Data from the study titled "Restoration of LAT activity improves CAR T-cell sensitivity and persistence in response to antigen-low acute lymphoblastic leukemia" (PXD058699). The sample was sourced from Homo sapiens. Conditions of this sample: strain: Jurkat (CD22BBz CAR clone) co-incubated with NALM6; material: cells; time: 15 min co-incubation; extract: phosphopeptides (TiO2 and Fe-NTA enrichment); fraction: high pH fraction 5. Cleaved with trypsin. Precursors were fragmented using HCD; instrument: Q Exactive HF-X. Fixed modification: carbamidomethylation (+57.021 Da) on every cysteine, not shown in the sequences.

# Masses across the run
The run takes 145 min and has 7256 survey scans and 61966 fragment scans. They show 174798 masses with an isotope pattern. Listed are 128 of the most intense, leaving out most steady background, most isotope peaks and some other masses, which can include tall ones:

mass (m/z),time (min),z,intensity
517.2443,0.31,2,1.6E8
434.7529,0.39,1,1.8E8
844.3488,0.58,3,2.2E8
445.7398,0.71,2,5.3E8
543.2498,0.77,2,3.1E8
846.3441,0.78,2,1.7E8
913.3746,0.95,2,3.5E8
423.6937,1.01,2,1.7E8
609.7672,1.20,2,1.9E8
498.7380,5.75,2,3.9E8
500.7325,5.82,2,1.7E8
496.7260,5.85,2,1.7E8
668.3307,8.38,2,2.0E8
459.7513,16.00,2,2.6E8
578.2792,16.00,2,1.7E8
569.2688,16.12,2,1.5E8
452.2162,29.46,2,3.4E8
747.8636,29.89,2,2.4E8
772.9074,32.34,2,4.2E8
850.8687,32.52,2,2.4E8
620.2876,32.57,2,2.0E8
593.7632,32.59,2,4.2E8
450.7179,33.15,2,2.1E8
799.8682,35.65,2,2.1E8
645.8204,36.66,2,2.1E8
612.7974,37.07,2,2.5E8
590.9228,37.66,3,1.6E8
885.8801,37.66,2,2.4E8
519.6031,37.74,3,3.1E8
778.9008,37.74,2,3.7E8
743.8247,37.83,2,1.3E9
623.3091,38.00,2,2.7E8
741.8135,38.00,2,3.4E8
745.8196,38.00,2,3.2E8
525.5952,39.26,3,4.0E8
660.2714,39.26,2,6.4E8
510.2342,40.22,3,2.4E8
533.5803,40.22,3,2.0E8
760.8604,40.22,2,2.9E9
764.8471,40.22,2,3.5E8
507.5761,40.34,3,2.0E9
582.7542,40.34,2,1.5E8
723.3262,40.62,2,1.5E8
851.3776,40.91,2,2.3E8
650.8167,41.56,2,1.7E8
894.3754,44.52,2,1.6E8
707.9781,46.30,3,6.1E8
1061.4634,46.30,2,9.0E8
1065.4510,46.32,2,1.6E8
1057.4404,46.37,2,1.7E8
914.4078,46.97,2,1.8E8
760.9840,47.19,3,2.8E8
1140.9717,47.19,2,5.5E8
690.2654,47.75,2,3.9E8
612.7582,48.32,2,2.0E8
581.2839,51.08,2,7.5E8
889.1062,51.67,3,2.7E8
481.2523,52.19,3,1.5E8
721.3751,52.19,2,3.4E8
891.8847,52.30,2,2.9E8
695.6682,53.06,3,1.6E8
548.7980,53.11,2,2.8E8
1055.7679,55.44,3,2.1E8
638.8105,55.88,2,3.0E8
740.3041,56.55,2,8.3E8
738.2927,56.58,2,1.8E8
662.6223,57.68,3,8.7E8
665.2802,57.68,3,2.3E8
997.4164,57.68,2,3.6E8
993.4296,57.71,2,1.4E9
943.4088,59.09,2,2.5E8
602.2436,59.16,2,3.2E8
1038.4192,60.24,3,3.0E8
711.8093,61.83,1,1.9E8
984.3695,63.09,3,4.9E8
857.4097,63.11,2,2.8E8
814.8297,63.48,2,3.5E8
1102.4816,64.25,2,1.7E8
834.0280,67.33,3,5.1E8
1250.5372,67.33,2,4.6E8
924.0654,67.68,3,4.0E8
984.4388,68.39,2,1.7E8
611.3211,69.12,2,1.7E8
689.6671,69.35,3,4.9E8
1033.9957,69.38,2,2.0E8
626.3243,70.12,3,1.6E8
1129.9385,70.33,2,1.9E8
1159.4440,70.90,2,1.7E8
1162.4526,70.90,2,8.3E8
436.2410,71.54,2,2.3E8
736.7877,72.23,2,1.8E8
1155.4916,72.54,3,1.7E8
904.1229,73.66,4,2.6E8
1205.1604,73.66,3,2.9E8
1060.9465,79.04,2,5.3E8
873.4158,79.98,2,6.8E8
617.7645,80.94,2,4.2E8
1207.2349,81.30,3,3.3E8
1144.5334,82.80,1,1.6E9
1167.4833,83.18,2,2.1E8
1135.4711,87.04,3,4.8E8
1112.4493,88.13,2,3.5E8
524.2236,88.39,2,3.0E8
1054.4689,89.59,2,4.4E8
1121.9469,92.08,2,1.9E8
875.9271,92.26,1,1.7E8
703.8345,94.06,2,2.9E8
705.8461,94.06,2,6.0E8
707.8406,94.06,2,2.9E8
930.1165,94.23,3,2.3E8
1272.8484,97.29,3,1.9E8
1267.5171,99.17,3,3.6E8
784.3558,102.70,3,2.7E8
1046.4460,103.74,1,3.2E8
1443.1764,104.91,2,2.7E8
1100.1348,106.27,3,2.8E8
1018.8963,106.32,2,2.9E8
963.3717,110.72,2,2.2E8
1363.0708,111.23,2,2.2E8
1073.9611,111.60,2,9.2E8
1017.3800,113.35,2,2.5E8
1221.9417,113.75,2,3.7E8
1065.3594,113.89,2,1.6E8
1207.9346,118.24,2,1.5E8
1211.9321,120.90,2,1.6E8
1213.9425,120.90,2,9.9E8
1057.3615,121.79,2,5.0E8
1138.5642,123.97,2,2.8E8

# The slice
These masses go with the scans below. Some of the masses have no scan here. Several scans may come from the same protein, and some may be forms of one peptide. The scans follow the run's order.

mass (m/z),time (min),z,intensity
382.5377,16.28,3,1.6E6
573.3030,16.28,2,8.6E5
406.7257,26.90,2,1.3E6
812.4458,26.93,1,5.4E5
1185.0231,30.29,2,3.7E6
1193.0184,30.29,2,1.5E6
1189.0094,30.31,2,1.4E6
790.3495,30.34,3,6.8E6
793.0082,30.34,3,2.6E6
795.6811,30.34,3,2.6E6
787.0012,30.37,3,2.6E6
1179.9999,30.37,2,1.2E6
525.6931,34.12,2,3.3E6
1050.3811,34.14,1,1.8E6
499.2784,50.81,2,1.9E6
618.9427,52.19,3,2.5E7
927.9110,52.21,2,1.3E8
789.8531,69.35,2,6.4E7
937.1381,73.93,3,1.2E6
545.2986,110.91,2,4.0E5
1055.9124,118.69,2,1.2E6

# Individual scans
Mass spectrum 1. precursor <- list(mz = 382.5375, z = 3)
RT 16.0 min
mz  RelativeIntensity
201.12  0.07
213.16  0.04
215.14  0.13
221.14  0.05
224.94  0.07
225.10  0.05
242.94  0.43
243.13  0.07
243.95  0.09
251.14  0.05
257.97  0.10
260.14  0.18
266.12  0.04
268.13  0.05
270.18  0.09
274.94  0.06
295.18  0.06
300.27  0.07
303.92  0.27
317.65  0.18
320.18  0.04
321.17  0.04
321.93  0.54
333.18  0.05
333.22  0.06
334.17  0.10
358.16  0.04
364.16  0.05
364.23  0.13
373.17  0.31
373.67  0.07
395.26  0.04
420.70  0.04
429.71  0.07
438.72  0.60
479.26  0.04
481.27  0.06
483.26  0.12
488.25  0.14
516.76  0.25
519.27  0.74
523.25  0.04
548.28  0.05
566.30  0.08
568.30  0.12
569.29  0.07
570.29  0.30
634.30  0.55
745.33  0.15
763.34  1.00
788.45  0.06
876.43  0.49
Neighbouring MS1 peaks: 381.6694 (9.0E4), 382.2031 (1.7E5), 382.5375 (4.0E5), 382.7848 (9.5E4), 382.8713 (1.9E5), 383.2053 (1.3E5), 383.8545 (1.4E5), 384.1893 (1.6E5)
Best match: LGVIEDHSNR[+6.0201]
Confidence: firm, 99%
Source protein: Endoplasmin (HSP90B1, P14625) (or a close relative)
Annotated peaks:
y(2): 295.18
y(4): 519.27
y(4) 2+: 260.14
y(5): 634.30
y(5) 2+: 317.65
y(6): 763.34
y(7): 876.43
y(7) 2+: 438.72
y(8) 2+: 488.25
y(9) 2+: 516.76
b(3): 270.18
y(4)-H2O 2+: 251.14
y(6)-H2O: 745.33
y(6)-H2O 2+: 373.17
y(6)-NH3 2+: 373.67
y(7)-H2O 2+: 429.71
VI internal: 213.16
IE-CO internal: 215.14
HS internal: 225.10
IE internal: 243.13
IED internal: 358.16

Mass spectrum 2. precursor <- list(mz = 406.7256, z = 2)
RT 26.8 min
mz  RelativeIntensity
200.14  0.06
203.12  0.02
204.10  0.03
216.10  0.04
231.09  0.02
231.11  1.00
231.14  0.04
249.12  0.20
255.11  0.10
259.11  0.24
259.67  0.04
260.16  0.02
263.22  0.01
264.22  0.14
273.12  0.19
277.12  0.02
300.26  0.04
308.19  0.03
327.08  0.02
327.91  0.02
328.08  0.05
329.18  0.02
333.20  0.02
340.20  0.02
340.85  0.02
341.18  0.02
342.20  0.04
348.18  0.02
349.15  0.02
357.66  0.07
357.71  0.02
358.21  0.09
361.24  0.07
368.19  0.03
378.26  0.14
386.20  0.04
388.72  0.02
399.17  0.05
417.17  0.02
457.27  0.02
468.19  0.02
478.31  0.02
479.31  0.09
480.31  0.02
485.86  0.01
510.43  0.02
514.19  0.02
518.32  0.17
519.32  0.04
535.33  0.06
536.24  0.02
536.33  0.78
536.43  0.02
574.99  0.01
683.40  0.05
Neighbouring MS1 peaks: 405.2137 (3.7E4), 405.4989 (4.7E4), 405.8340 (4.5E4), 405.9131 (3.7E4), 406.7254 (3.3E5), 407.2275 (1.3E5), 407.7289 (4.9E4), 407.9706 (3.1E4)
Best match: EFGTNIK[+4.0251]
Confidence: firm, 99%
Source protein: Endoplasmin (HSP90B1, P14625) (or a close relative)
Annotated peaks:
y(2): 264.22
y(3): 378.26
y(4): 479.31
y(5): 536.33
y(6): 683.40
y(6) 2+: 342.20
b(2): 277.12
y(3)-NH3: 361.24
y(5)-H2O: 518.32
y(5)-H2O 2+: 259.67
y(5)-NH3 2+: 260.16
y(6)-H2O 2+: 333.20
b(2)-H2O: 259.11
b(4)-H2O: 417.17
a(2): 249.12
TN internal: 216.10
GTN-H2O internal: 255.11
GTN internal: 273.12
TNI internal: 329.18
GTNI internal: 386.20

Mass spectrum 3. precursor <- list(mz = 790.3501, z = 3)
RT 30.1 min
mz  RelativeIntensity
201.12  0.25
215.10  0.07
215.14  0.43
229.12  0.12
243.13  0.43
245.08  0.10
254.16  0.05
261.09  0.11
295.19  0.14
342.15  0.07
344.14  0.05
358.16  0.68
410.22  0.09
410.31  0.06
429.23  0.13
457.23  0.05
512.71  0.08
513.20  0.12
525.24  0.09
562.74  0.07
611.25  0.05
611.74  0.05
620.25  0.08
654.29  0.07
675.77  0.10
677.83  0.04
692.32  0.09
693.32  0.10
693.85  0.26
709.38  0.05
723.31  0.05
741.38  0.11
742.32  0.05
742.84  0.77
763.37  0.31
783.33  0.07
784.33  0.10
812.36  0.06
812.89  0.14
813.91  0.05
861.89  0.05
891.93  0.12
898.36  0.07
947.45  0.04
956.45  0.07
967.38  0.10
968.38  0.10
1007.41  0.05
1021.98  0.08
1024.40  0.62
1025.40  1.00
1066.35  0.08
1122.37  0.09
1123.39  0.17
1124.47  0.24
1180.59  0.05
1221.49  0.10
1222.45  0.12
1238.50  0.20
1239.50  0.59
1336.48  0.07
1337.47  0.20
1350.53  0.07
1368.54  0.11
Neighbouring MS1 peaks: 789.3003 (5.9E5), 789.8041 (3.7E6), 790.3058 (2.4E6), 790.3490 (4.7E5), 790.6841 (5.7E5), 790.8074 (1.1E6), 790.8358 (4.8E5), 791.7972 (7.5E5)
Best match: EVMESAVGNSSGSGQNEES[+79.9663]PR[+6.0201]K[+4.0251]
Confidence: fair, 80%
Other possibilities: EVMESAVGNSSGS[+79.9663]GQNEESPR[+6.0201]K[+4.0251] (speculative, 5%); something else (speculative, 15%)
Source protein: F-box only protein 28 (FBXO28, Q9NVF7)
Annotated peaks, taking the likeliest candidate:
y(3): 410.31
y(15) 2+: 812.36
y(16) 2+: 861.89
b(2): 229.12
y(11)-H3PO4: 1180.59
y(13)-H3PO4 2+: 677.83
y(15)-H3PO4 2+: 763.37
y(16)-H3PO4 2+: 812.89
y(18)-H3PO4 2+: 891.93
y(19)-H3PO4 2+: 956.45
y(20)-H3PO4 2+: 1021.98
b(3)-H2O: 342.15
a(2): 201.12
precursor-H2O 3+: 784.33

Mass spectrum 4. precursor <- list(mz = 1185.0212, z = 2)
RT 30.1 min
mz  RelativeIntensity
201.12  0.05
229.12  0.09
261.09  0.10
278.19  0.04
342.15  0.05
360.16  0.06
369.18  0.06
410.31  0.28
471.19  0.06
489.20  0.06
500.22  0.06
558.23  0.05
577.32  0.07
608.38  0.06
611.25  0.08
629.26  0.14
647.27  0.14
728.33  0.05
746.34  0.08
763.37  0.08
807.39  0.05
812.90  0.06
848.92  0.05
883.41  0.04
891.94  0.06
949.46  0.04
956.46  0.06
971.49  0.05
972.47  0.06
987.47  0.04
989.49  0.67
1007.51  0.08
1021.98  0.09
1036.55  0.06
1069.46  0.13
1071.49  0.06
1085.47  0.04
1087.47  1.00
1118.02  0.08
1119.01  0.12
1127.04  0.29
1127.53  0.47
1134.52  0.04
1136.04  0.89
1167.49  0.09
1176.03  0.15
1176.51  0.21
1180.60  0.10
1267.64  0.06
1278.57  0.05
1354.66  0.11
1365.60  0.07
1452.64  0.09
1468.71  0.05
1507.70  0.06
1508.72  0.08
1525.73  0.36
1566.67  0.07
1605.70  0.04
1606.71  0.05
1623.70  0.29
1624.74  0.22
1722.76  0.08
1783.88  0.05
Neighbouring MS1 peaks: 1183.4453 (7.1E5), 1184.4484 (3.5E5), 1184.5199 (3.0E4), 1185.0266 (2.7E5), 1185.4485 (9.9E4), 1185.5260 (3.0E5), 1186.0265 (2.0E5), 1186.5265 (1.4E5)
Best match: EVMESAVGNSSGSGQNEES[+79.9663]PR[+6.0201]K[+4.0251]
Confidence: firm, 99%
Source protein: F-box only protein 28 (FBXO28, Q9NVF7)
Annotated peaks:
y(3): 410.31
y(4): 577.32
y(7): 949.46
y(9): 1134.52
y(11): 1278.57
y(12): 1365.60
y(13): 1452.64
y(14): 1566.67
y(15): 1623.70
y(16): 1722.76
b(2): 229.12
b(3): 360.16
b(4): 489.20
b(6): 647.27
b(7): 746.34
y(5)-H3PO4: 608.38
y(9)-H3PO4: 1036.55
y(11)-H3PO4: 1180.60
y(12)-H3PO4: 1267.64
y(13)-H3PO4: 1354.66
y(14)-H3PO4: 1468.71
y(15)-H3PO4: 1525.73
y(15)-H2O: 1605.70
y(15)-H3PO4 2+: 763.37
y(16)-H3PO4 2+: 812.90
y(18)-H3PO4 2+: 891.94
y(19)-H3PO4 2+: 956.46
y(20)-H3PO4 2+: 1021.98
b(3)-H2O: 342.15
b(4)-H2O: 471.19
b(5)-H2O: 558.23
b(6)-H2O: 629.26
b(7)-H2O: 728.33
a(2): 201.12
precursor-H3PO4 2+: 1136.04
precursor-H2O 2+: 1176.03
precursor-NH3 2+: 1176.51
ME internal: 261.09
y(15)-H2O M+1: 1606.71

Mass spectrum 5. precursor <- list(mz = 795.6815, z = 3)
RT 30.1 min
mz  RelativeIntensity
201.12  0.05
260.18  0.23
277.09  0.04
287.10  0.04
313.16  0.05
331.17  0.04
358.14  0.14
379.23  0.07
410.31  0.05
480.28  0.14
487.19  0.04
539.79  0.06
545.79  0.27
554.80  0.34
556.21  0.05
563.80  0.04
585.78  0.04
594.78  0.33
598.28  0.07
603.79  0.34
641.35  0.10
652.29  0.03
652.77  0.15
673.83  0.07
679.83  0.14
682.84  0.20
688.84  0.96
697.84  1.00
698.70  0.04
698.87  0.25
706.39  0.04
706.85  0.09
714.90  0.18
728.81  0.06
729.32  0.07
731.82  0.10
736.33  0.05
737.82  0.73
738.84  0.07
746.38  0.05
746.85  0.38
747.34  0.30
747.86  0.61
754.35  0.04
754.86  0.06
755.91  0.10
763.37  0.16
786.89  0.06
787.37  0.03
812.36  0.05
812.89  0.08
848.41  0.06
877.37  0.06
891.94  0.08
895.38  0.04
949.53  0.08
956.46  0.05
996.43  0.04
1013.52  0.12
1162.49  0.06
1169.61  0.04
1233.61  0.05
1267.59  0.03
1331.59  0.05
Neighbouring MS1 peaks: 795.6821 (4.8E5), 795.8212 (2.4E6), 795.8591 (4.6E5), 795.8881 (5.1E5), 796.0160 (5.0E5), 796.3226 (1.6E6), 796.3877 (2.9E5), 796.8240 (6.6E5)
Best match: EVM[+15.9949]ESAVGNSSGSGQNEES[+79.9663]PR[+6.0201]K[+4.0251]
Confidence: good, 85%
Other possibilities: something else (speculative, 15%)
Source protein: F-box only protein 28 (FBXO28, Q9NVF7)
Annotated peaks:
y(3): 410.31
y(15) 2+: 812.36
y(15)-H3PO4 2+: 763.37
y(16)-H3PO4 2+: 812.89
y(17)-H3PO4 2+: 848.41
y(18)-H3PO4 2+: 891.94
y(19)-H3PO4 2+: 956.46
y(19)-H2O 2+: 996.43
b(3)-H2O: 358.14
b(4)-H2O: 487.19
a(2): 201.12

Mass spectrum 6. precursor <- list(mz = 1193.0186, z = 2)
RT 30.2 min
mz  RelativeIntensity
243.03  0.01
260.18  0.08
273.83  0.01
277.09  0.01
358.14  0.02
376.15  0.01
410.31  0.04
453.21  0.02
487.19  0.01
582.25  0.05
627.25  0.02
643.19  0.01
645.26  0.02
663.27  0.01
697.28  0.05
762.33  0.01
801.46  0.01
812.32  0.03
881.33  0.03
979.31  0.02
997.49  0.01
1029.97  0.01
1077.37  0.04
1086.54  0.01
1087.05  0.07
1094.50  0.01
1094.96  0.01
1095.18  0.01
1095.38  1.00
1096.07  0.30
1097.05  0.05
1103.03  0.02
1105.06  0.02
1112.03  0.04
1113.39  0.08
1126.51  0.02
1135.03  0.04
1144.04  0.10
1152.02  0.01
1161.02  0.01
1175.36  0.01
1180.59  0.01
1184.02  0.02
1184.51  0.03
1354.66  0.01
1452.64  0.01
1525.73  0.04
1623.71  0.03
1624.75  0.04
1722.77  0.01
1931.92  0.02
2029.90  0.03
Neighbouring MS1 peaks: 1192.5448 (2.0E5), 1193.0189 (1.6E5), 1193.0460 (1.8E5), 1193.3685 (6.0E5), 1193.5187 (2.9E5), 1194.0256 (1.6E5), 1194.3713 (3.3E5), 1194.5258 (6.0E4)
Compared with scan 4, the neutral mass is about 15.99 Da heavier. Recurring here: scan 4's y(3), y(13), y(15) and y(16). Moved by the same mass: that scan's b(3) to 376.15, b(6) to 663.27, b(7) to 762.33.
Best match: EVM[+15.9949]ESAVGNSSGSGQNEES[+79.9663]PR[+6.0201]K[+4.0251]
Confidence: fair, 80%
Other possibilities: EVM[+15.9949]ESAVGNSSGS[+79.9663]GQNEESPR[+6.0201]K[+4.0251] (speculative, 5%); something else (speculative, 15%)
Source protein: F-box only protein 28 (FBXO28, Q9NVF7)
Annotated peaks, taking the likeliest candidate:
y(3): 410.31
y(13): 1452.64
y(15): 1623.71
y(16): 1722.77
b(3): 376.15
b(6): 663.27
b(7): 762.33
y(11)-H3PO4: 1180.59
y(13)-H3PO4: 1354.66
y(15)-H3PO4: 1525.73
y(20)-H3PO4 2+: 1029.97
b(3)-H2O: 358.14
b(4)-H2O: 487.19
b(6)-H2O: 645.26
precursor-H3PO4 2+: 1144.04
precursor-CH4SO 2+: 1161.02
precursor-H2O 2+: 1184.02
precursor-NH3 2+: 1184.51

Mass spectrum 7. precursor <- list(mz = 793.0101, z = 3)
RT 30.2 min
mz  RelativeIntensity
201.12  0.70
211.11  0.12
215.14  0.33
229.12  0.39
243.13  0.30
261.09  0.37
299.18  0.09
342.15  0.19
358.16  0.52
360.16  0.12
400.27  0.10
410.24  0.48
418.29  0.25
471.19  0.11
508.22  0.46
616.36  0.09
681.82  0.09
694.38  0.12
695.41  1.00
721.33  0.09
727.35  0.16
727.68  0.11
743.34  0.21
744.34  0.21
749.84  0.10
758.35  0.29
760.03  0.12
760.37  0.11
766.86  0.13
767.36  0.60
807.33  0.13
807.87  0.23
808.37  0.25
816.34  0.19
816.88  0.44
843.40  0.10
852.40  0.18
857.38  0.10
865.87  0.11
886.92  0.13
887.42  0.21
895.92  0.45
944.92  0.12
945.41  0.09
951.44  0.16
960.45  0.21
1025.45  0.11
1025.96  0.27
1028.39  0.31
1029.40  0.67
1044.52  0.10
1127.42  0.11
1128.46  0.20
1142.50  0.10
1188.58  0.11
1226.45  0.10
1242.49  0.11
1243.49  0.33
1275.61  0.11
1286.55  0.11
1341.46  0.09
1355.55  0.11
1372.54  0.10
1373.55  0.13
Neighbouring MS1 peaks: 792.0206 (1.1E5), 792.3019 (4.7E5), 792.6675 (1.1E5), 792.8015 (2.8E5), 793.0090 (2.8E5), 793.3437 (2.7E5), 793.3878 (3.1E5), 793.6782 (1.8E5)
Best match: EVM[+15.9949]ES[+79.9663]AVGNSSGSGQNEESPRK at M+2
Confidence: good, 85%
Other possibilities: something else (speculative, 15%)
Source protein: F-box only protein 28 (FBXO28, Q9NVF7)
Annotated peaks:
y(3): 400.27
y(5): 616.36
y(9): 1044.52
y(11): 1188.58
y(12): 1275.61
y(13) 2+: 681.82
y(15) 2+: 767.36
y(16) 2+: 816.88
y(17) 2+: 852.40
b(2): 229.12
y(15)-H2O 2+: 758.35
y(16)-H2O 2+: 807.87
y(16)-NH3 2+: 808.37
y(17)-H2O 2+: 843.40
y(18)-H3PO4 2+: 886.92
y(19)-H3PO4 2+: 951.44
b(2)-H2O: 211.11
b(7)-H3PO4: 744.34
b(12)-H2O: 1226.45
a(2): 201.12
y(18)-H3PO4 2+ M+1: 887.42

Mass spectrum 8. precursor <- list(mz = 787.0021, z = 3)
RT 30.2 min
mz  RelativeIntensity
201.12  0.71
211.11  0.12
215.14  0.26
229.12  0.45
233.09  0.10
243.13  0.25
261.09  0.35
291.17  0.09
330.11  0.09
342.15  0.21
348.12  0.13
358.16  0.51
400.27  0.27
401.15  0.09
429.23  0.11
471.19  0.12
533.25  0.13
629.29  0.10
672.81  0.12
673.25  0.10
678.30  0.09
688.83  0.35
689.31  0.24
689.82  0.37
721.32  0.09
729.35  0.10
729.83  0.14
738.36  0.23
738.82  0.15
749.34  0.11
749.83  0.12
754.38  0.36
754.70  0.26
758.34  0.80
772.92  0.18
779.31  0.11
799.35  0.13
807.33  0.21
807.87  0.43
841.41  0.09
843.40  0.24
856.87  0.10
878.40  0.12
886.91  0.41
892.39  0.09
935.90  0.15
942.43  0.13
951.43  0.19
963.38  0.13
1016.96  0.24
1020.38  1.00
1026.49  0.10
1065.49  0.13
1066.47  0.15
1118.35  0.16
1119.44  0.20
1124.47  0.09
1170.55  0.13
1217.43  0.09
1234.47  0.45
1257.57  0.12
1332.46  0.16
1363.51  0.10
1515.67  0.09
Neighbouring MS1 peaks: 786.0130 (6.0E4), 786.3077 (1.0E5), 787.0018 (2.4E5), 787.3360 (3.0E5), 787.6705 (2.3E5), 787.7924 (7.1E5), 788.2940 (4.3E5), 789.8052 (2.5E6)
Against scan 4, this peptide measures about 10.04 Da lighter. Recurring here: that scan's b(2). Moved by the same mass: that scan's y(3) to 400.27, y(9) to 1124.47.
Best match: EVMESAVGNSSGSGQNEES[+79.9663]PRK
Confidence: firm, 99%
Source protein: F-box only protein 28 (FBXO28, Q9NVF7)
Annotated peaks:
y(3): 400.27
y(9): 1124.47
y(15) 2+: 807.33
y(16) 2+: 856.87
y(17) 2+: 892.39
y(18) 2+: 935.90
b(2): 229.12
y(5)-H2O: 678.30
y(7)-H3PO4: 841.41
y(9)-H3PO4: 1026.49
y(11)-H3PO4: 1170.55
y(12)-H3PO4: 1257.57
y(12)-H3PO4 2+: 629.29
y(13)-H3PO4 2+: 672.81
y(14)-H3PO4 2+: 729.83
y(15)-H3PO4: 1515.67
y(15)-H3PO4 2+: 758.34
y(16)-H3PO4 2+: 807.87
y(17)-H3PO4 2+: 843.40
y(18)-H3PO4 2+: 886.91
y(19)-H3PO4 2+: 951.43
y(20)-H3PO4 2+: 1016.96
y(21)-H3PO4 2+: 1066.47
b(2)-H2O: 211.11
b(3)-H2O: 342.15
b(4)-H2O: 471.19
a(2): 201.12
ME-CO internal: 233.09
ME internal: 261.09
MES-H2O internal: 330.11
MES internal: 348.12

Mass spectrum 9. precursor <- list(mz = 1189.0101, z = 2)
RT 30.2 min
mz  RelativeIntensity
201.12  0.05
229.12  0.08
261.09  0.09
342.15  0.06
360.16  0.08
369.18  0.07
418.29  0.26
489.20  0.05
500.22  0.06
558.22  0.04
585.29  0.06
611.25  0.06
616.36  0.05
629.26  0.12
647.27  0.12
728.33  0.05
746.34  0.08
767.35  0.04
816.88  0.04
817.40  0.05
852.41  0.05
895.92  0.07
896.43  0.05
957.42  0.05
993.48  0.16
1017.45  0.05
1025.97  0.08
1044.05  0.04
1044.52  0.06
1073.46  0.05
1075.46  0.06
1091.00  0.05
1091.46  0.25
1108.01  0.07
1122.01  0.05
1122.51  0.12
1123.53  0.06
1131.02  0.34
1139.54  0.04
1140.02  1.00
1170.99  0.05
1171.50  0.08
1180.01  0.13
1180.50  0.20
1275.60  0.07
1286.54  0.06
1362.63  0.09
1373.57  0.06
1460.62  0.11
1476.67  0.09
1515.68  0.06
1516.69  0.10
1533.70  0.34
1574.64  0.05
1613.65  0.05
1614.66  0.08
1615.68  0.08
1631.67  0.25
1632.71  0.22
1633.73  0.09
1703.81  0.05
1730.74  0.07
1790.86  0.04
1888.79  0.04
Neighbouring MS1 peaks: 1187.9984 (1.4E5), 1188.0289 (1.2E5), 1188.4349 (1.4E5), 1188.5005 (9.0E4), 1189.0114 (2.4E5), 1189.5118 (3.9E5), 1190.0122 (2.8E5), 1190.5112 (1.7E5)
Best match: EVM[+15.9949]ES[+79.9663]AVGNSSGSGQNEESPRK at M+2
Confidence: good, 90%
Source protein: F-box only protein 28 (FBXO28, Q9NVF7)
Annotated peaks:
y(9): 1044.52
y(12): 1275.60
y(13): 1362.63
y(14): 1476.67
y(15): 1533.70
y(15) 2+: 767.35
y(16) 2+: 816.88
y(17): 1703.81
y(17) 2+: 852.41
b(2): 229.12
y(15)-H2O: 1515.68
y(15)-NH3: 1516.69
a(2): 201.12

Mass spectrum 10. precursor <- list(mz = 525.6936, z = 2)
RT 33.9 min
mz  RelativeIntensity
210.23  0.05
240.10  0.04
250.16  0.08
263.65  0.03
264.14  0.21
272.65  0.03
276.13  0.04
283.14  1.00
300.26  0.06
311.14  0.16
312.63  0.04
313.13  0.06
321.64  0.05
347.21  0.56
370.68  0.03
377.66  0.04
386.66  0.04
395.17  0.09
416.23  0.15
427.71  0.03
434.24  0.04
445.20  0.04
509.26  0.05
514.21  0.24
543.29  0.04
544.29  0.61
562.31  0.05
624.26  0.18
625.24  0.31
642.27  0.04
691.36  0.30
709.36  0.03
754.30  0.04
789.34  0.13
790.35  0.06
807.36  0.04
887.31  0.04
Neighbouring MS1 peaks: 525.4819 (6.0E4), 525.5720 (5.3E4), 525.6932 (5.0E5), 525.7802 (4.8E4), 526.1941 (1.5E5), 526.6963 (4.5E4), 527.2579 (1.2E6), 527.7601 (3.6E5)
Best match: YFQS[+79.9663]PS[+79.9663]R[+6.0201]
Confidence: firm, 99%
Source protein: Serine/arginine-rich splicing factor 7 (SRSF7, Q16629)
Annotated peaks:
y(3): 445.20
y(6): 887.31
b(2): 311.14
y(2)-H3PO4: 250.16
y(3)-H3PO4: 347.21
y(4)-H3PO4: 514.21
y(5)-H3PO4: 642.27
y(5)-H3PO4 2+: 321.64
y(6)-H3PO4: 789.34
y(6)-H3PO4 2+: 395.17
a(2): 283.14
FQ internal: 276.13

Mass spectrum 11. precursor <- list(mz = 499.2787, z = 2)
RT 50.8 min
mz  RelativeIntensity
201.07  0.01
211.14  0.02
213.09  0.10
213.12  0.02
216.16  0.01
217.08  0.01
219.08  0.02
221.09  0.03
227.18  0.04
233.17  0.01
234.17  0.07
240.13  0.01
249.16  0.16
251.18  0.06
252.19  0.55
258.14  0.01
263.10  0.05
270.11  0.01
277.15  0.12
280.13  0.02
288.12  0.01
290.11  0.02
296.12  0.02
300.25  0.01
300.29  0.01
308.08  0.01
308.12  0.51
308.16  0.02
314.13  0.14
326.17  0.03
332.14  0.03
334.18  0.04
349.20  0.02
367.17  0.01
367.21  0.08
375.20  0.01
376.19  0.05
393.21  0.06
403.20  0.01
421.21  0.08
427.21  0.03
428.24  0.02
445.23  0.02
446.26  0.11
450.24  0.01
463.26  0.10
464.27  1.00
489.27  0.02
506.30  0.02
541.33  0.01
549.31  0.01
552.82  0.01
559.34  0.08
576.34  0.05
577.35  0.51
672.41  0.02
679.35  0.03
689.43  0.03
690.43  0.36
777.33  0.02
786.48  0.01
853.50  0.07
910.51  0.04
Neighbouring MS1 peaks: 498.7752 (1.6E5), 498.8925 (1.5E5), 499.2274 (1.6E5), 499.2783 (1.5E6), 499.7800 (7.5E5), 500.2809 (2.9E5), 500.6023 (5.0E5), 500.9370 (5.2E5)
Best match: SGYLLPDTK[+4.0251]
Confidence: firm, 99%
Source protein: Endoplasmin (HSP90B1, P14625)
Annotated peaks:
y(2): 252.19
y(3): 367.21
y(4): 464.27
y(5): 577.35
y(6): 690.43
y(7): 853.50
y(8): 910.51
b(3): 308.12
b(4): 421.21
y(2)-H2O: 234.17
y(3)-H2O: 349.20
y(4)-H2O: 446.26
y(5)-H2O: 559.34
b(3)-H2O: 290.11
b(4)-H2O: 403.20
a(3): 280.13
a(4): 393.21
LP internal: 211.14
PD internal: 213.09
DT internal: 217.08
GY internal: 221.09
LL internal: 227.18
YL-CO internal: 249.16
YL internal: 277.15
PDT-H2O internal: 296.12
PDT internal: 314.13
LPD internal: 326.17
GYL internal: 334.18

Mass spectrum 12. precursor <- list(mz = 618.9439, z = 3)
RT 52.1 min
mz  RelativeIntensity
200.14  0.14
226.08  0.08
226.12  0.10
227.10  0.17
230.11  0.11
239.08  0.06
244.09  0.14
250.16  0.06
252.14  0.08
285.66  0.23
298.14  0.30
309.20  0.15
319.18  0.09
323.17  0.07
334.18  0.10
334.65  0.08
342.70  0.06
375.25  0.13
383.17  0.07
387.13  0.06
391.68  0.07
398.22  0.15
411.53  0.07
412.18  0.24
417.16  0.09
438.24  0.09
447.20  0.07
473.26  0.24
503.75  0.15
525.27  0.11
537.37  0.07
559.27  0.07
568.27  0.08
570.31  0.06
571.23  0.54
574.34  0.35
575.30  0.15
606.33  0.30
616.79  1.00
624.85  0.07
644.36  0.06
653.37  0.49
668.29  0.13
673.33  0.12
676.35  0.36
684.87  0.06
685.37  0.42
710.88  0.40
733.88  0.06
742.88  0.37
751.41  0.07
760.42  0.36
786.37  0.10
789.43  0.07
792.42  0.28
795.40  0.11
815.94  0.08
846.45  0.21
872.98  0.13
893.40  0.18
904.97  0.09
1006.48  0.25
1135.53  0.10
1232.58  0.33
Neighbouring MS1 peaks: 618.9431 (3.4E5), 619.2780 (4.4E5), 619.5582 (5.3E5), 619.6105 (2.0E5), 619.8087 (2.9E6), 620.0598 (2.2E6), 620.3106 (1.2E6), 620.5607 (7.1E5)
Best match: S[+79.9663]VENLPECGITHEQR[+6.0201]
Confidence: firm, 99%
Source protein: Phosphatidylinositol 4-kinase beta (PI4KB, Q9UBF8)
Annotated peaks:
y(2): 309.20
y(3): 438.24
y(4): 575.30
y(5): 676.35
y(6): 789.43
y(7): 846.45
y(8): 1006.48
y(8) 2+: 503.75
y(9): 1135.53
y(9) 2+: 568.27
y(10): 1232.58
y(10) 2+: 616.79
y(11) 2+: 673.33
y(9)-H2O 2+: 559.27
y(13)-NH3 2+: 786.37
b(3)-H3PO4: 298.14
b(4)-H3PO4: 412.18
b(5)-H3PO4: 525.27
a(2): 239.08
PEC internal: 387.13

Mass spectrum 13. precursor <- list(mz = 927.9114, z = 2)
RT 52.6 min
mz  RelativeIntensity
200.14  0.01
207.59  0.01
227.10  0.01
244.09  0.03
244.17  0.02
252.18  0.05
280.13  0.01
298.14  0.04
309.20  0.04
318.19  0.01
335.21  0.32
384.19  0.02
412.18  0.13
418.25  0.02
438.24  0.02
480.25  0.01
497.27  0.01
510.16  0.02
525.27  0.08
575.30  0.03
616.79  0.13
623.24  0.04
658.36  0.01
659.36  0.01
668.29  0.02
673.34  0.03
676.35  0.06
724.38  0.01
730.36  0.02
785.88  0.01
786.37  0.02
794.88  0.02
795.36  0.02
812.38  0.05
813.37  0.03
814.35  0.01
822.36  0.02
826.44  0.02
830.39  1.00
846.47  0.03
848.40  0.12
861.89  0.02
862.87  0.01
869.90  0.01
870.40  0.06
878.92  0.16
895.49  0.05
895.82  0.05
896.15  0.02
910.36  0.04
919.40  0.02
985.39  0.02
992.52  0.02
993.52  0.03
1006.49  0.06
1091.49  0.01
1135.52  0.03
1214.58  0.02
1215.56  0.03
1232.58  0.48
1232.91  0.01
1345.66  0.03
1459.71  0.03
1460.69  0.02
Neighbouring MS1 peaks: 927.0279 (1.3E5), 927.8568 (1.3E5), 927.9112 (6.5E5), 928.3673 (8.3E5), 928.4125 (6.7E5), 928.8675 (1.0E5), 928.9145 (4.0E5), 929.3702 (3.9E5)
Same neutral mass as scan 12, in a different charge state and at about the same time. The peaks in common include that scan's y(3), y(4), y(5), y(8), y(9), y(10), y(10) 2+ and y(11) 2+.
Best match: S[+79.9663]VENLPECGITHEQR[+6.0201]
Confidence: firm, 99%
Source protein: Phosphatidylinositol 4-kinase beta (PI4KB, Q9UBF8)
Annotated peaks:
y(2): 309.20
y(3): 438.24
y(4): 575.30
y(5): 676.35
y(8): 1006.49
y(9): 1135.52
y(10): 1232.58
y(10) 2+: 616.79
y(11): 1345.66
y(11) 2+: 673.34
y(12): 1459.71
y(12) 2+: 730.36
y(13) 2+: 794.88
b(4): 510.16
b(5): 623.24
y(10)-NH3: 1215.56
y(13)-H2O 2+: 785.88
y(13)-NH3 2+: 786.37
b(3)-H3PO4: 298.14
b(4)-H3PO4: 412.18
b(5)-H3PO4: 525.27
precursor-H3PO4 2+: 878.92
precursor-NH3 2+: 919.40
PE internal: 227.10
EN internal: 244.09

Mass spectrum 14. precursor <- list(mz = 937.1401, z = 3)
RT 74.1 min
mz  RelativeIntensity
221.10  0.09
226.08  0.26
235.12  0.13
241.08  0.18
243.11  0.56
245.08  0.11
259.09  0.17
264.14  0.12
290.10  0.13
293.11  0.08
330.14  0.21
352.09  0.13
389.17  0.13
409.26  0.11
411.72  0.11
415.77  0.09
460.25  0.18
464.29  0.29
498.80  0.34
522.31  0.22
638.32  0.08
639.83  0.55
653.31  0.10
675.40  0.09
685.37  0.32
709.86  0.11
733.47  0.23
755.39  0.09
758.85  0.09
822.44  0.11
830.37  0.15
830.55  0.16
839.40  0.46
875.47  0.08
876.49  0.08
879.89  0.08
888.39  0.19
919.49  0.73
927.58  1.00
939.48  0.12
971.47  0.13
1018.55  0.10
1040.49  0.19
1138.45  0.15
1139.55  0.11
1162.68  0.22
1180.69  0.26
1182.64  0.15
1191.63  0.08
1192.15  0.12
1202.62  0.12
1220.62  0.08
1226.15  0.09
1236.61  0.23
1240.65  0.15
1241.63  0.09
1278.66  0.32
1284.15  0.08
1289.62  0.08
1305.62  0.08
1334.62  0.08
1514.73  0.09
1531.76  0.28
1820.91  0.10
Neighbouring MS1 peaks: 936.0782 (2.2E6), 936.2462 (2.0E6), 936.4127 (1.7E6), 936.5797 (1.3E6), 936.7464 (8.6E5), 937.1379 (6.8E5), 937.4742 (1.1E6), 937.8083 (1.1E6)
Best match: NQSPTEAEK[+4.0251]PASSSLPSS[+79.9663]PPPQLLTR[+6.0201]
Confidence: good, 85%
Other possibilities: something else (speculative, 15%)
Source protein: Nuclear pore complex protein Nup88 (NUP88, Q99567)
Annotated peaks:
y(6): 733.47
y(7) 2+: 415.77
y(8): 927.58
y(8) 2+: 464.29
y(11): 1278.66
y(11) 2+: 639.83
y(17): 1820.91
y(23) 2+: 1240.65
y(24) 2+: 1284.15
b(2): 243.11
b(3): 330.14
b(15): 1531.76
y(9)-H3PO4 2+: 498.80
y(11)-H3PO4: 1180.69
b(2)-NH3: 226.08
b(9)-H2O: 971.47
b(15)-NH3: 1514.73

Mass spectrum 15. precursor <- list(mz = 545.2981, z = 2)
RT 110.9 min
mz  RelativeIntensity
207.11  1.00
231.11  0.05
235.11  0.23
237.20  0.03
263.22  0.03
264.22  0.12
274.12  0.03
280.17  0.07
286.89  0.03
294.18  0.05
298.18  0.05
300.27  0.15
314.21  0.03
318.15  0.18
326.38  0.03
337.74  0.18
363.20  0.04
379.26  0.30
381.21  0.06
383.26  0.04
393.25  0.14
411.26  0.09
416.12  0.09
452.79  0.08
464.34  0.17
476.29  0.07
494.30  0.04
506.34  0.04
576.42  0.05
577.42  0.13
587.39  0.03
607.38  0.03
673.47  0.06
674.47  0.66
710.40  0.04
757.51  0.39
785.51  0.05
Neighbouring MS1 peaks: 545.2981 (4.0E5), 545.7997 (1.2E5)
Best match: SFT[+79.9663]PLSILK[+4.0251]
Confidence: firm, 99%
Source protein: Cysteine/serine-rich nuclear protein 1 (CSRNP1, Q96S65)
Annotated peaks:
y(2): 264.22
y(4): 464.34
y(5): 577.42
y(6): 674.47
y(6) 2+: 337.74
b(2): 235.11
b(3): 416.12
y(7)-H3PO4: 757.51
y(7)-H3PO4 2+: 379.26
y(8)-H3PO4 2+: 452.79
b(3)-H3PO4: 318.15
a(2): 207.11
PLS-H2O internal: 280.17
PLS internal: 298.18
LSI internal: 314.21
PLSI internal: 411.26

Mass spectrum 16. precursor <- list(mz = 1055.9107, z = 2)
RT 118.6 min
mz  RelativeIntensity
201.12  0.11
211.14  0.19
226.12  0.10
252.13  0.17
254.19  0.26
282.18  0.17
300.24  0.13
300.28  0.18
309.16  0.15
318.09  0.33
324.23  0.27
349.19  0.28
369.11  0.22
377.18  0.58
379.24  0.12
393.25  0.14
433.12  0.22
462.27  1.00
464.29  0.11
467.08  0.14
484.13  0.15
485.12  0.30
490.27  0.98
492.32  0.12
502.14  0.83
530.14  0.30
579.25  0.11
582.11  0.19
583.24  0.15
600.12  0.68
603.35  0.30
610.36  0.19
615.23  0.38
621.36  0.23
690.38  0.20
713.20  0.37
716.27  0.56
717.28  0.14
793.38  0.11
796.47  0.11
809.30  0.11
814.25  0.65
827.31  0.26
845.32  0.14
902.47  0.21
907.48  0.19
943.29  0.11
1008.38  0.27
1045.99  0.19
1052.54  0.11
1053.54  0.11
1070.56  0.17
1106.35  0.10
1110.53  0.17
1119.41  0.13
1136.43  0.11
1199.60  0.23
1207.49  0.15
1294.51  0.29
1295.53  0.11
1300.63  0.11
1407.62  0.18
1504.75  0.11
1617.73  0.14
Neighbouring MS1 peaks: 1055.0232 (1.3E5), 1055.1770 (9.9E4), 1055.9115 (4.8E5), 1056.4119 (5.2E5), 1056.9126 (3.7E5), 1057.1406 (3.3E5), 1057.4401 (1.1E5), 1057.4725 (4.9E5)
Best match: EPAPLLSAQYETLS[+79.9663]DS[+79.9663]DD
Confidence: good, 90%
Source protein: Nuclear receptor corepressor 1 (NCOR1, O75376)
Annotated peaks:
b(6): 621.36
b(9): 907.48
b(10): 1070.56
b(11): 1199.60
b(12): 1300.63
y(3)-H3PO4: 318.09
y(4)-H3PO4: 433.12
y(5)-H3PO4: 600.12
y(6)-H3PO4: 713.20
y(7)-H3PO4: 814.25
y(8)-H3PO4: 943.29
y(9)-H3PO4: 1106.35
b(4)-H2O: 377.18
b(5)-H2O: 490.27
b(6)-H2O: 603.35
b(7)-H2O: 690.38
b(10)-H2O: 1052.54
b(10)-NH3: 1053.54
APL internal: 282.18
PLL internal: 324.23
PAPL internal: 379.24
PAPLL internal: 492.32
PLLSAQ internal: 610.36

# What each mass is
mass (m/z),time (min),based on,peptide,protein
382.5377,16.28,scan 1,LGVIEDHSNR[+6.0201],HSP90B1 (or a close relative)
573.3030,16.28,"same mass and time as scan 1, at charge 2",LGVIEDHSNR[+6.0201],HSP90B1 (or a close relative)
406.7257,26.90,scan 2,EFGTNIK[+4.0251],HSP90B1 (or a close relative)
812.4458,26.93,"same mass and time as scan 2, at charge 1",EFGTNIK[+4.0251],HSP90B1 (or a close relative)
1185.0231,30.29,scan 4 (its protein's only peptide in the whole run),EVMESAVGNSSGSGQNEES[+79.9663]PR[+6.0201]K[+4.0251],FBXO28 (rests on one peptide)
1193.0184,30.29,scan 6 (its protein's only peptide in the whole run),EVM[+15.9949]ESAVGNSSGSGQNEES[+79.9663]PR[+6.0201]K[+4.0251] (site uncertain),FBXO28 (rests on one peptide)
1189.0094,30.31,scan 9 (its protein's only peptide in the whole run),EVM[+15.9949]ES[+79.9663]AVGNSSGSGQNEESPRK at M+2,FBXO28 (rests on one peptide)
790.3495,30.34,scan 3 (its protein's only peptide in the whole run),EVMESAVGNSSGSGQNEES[+79.9663]PR[+6.0201]K[+4.0251] (site uncertain),FBXO28 (rests on one peptide)
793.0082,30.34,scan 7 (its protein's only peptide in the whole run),EVM[+15.9949]ES[+79.9663]AVGNSSGSGQNEESPRK at M+2,FBXO28 (rests on one peptide)
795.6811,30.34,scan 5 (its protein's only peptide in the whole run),EVM[+15.9949]ESAVGNSSGSGQNEES[+79.9663]PR[+6.0201]K[+4.0251],FBXO28 (rests on one peptide)
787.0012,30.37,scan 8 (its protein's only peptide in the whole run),EVMESAVGNSSGSGQNEES[+79.9663]PRK,FBXO28 (rests on one peptide)
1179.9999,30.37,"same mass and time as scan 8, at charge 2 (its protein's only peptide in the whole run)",EVMESAVGNSSGSGQNEES[+79.9663]PRK,FBXO28 (rests on one peptide)
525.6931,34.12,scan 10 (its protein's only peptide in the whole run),YFQS[+79.9663]PS[+79.9663]R[+6.0201],SRSF7 (rests on one peptide)
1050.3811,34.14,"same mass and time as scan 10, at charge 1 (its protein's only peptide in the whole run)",YFQS[+79.9663]PS[+79.9663]R[+6.0201],SRSF7 (rests on one peptide)
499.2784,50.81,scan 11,SGYLLPDTK[+4.0251],HSP90B1
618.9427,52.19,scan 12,S[+79.9663]VENLPECGITHEQR[+6.0201],PI4KB
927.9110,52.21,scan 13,S[+79.9663]VENLPECGITHEQR[+6.0201],PI4KB
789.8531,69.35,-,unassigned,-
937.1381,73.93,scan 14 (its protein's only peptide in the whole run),NQSPTEAEK[+4.0251]PASSSLPSS[+79.9663]PPPQLLTR[+6.0201],NUP88 (rests on one peptide)
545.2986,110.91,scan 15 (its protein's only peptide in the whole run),SFT[+79.9663]PLSILK[+4.0251],CSRNP1 (rests on one peptide)
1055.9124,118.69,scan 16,EPAPLLSAQYETLS[+79.9663]DS[+79.9663]DD,NCOR1

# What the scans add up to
- Scans 1, 2 and 11: 3 peptides of Endoplasmin (HSP90B1, P14625). These scans cover residues 487-503 and 725-733 of its 803 residues. 2 of the peptides could also come from a close relative.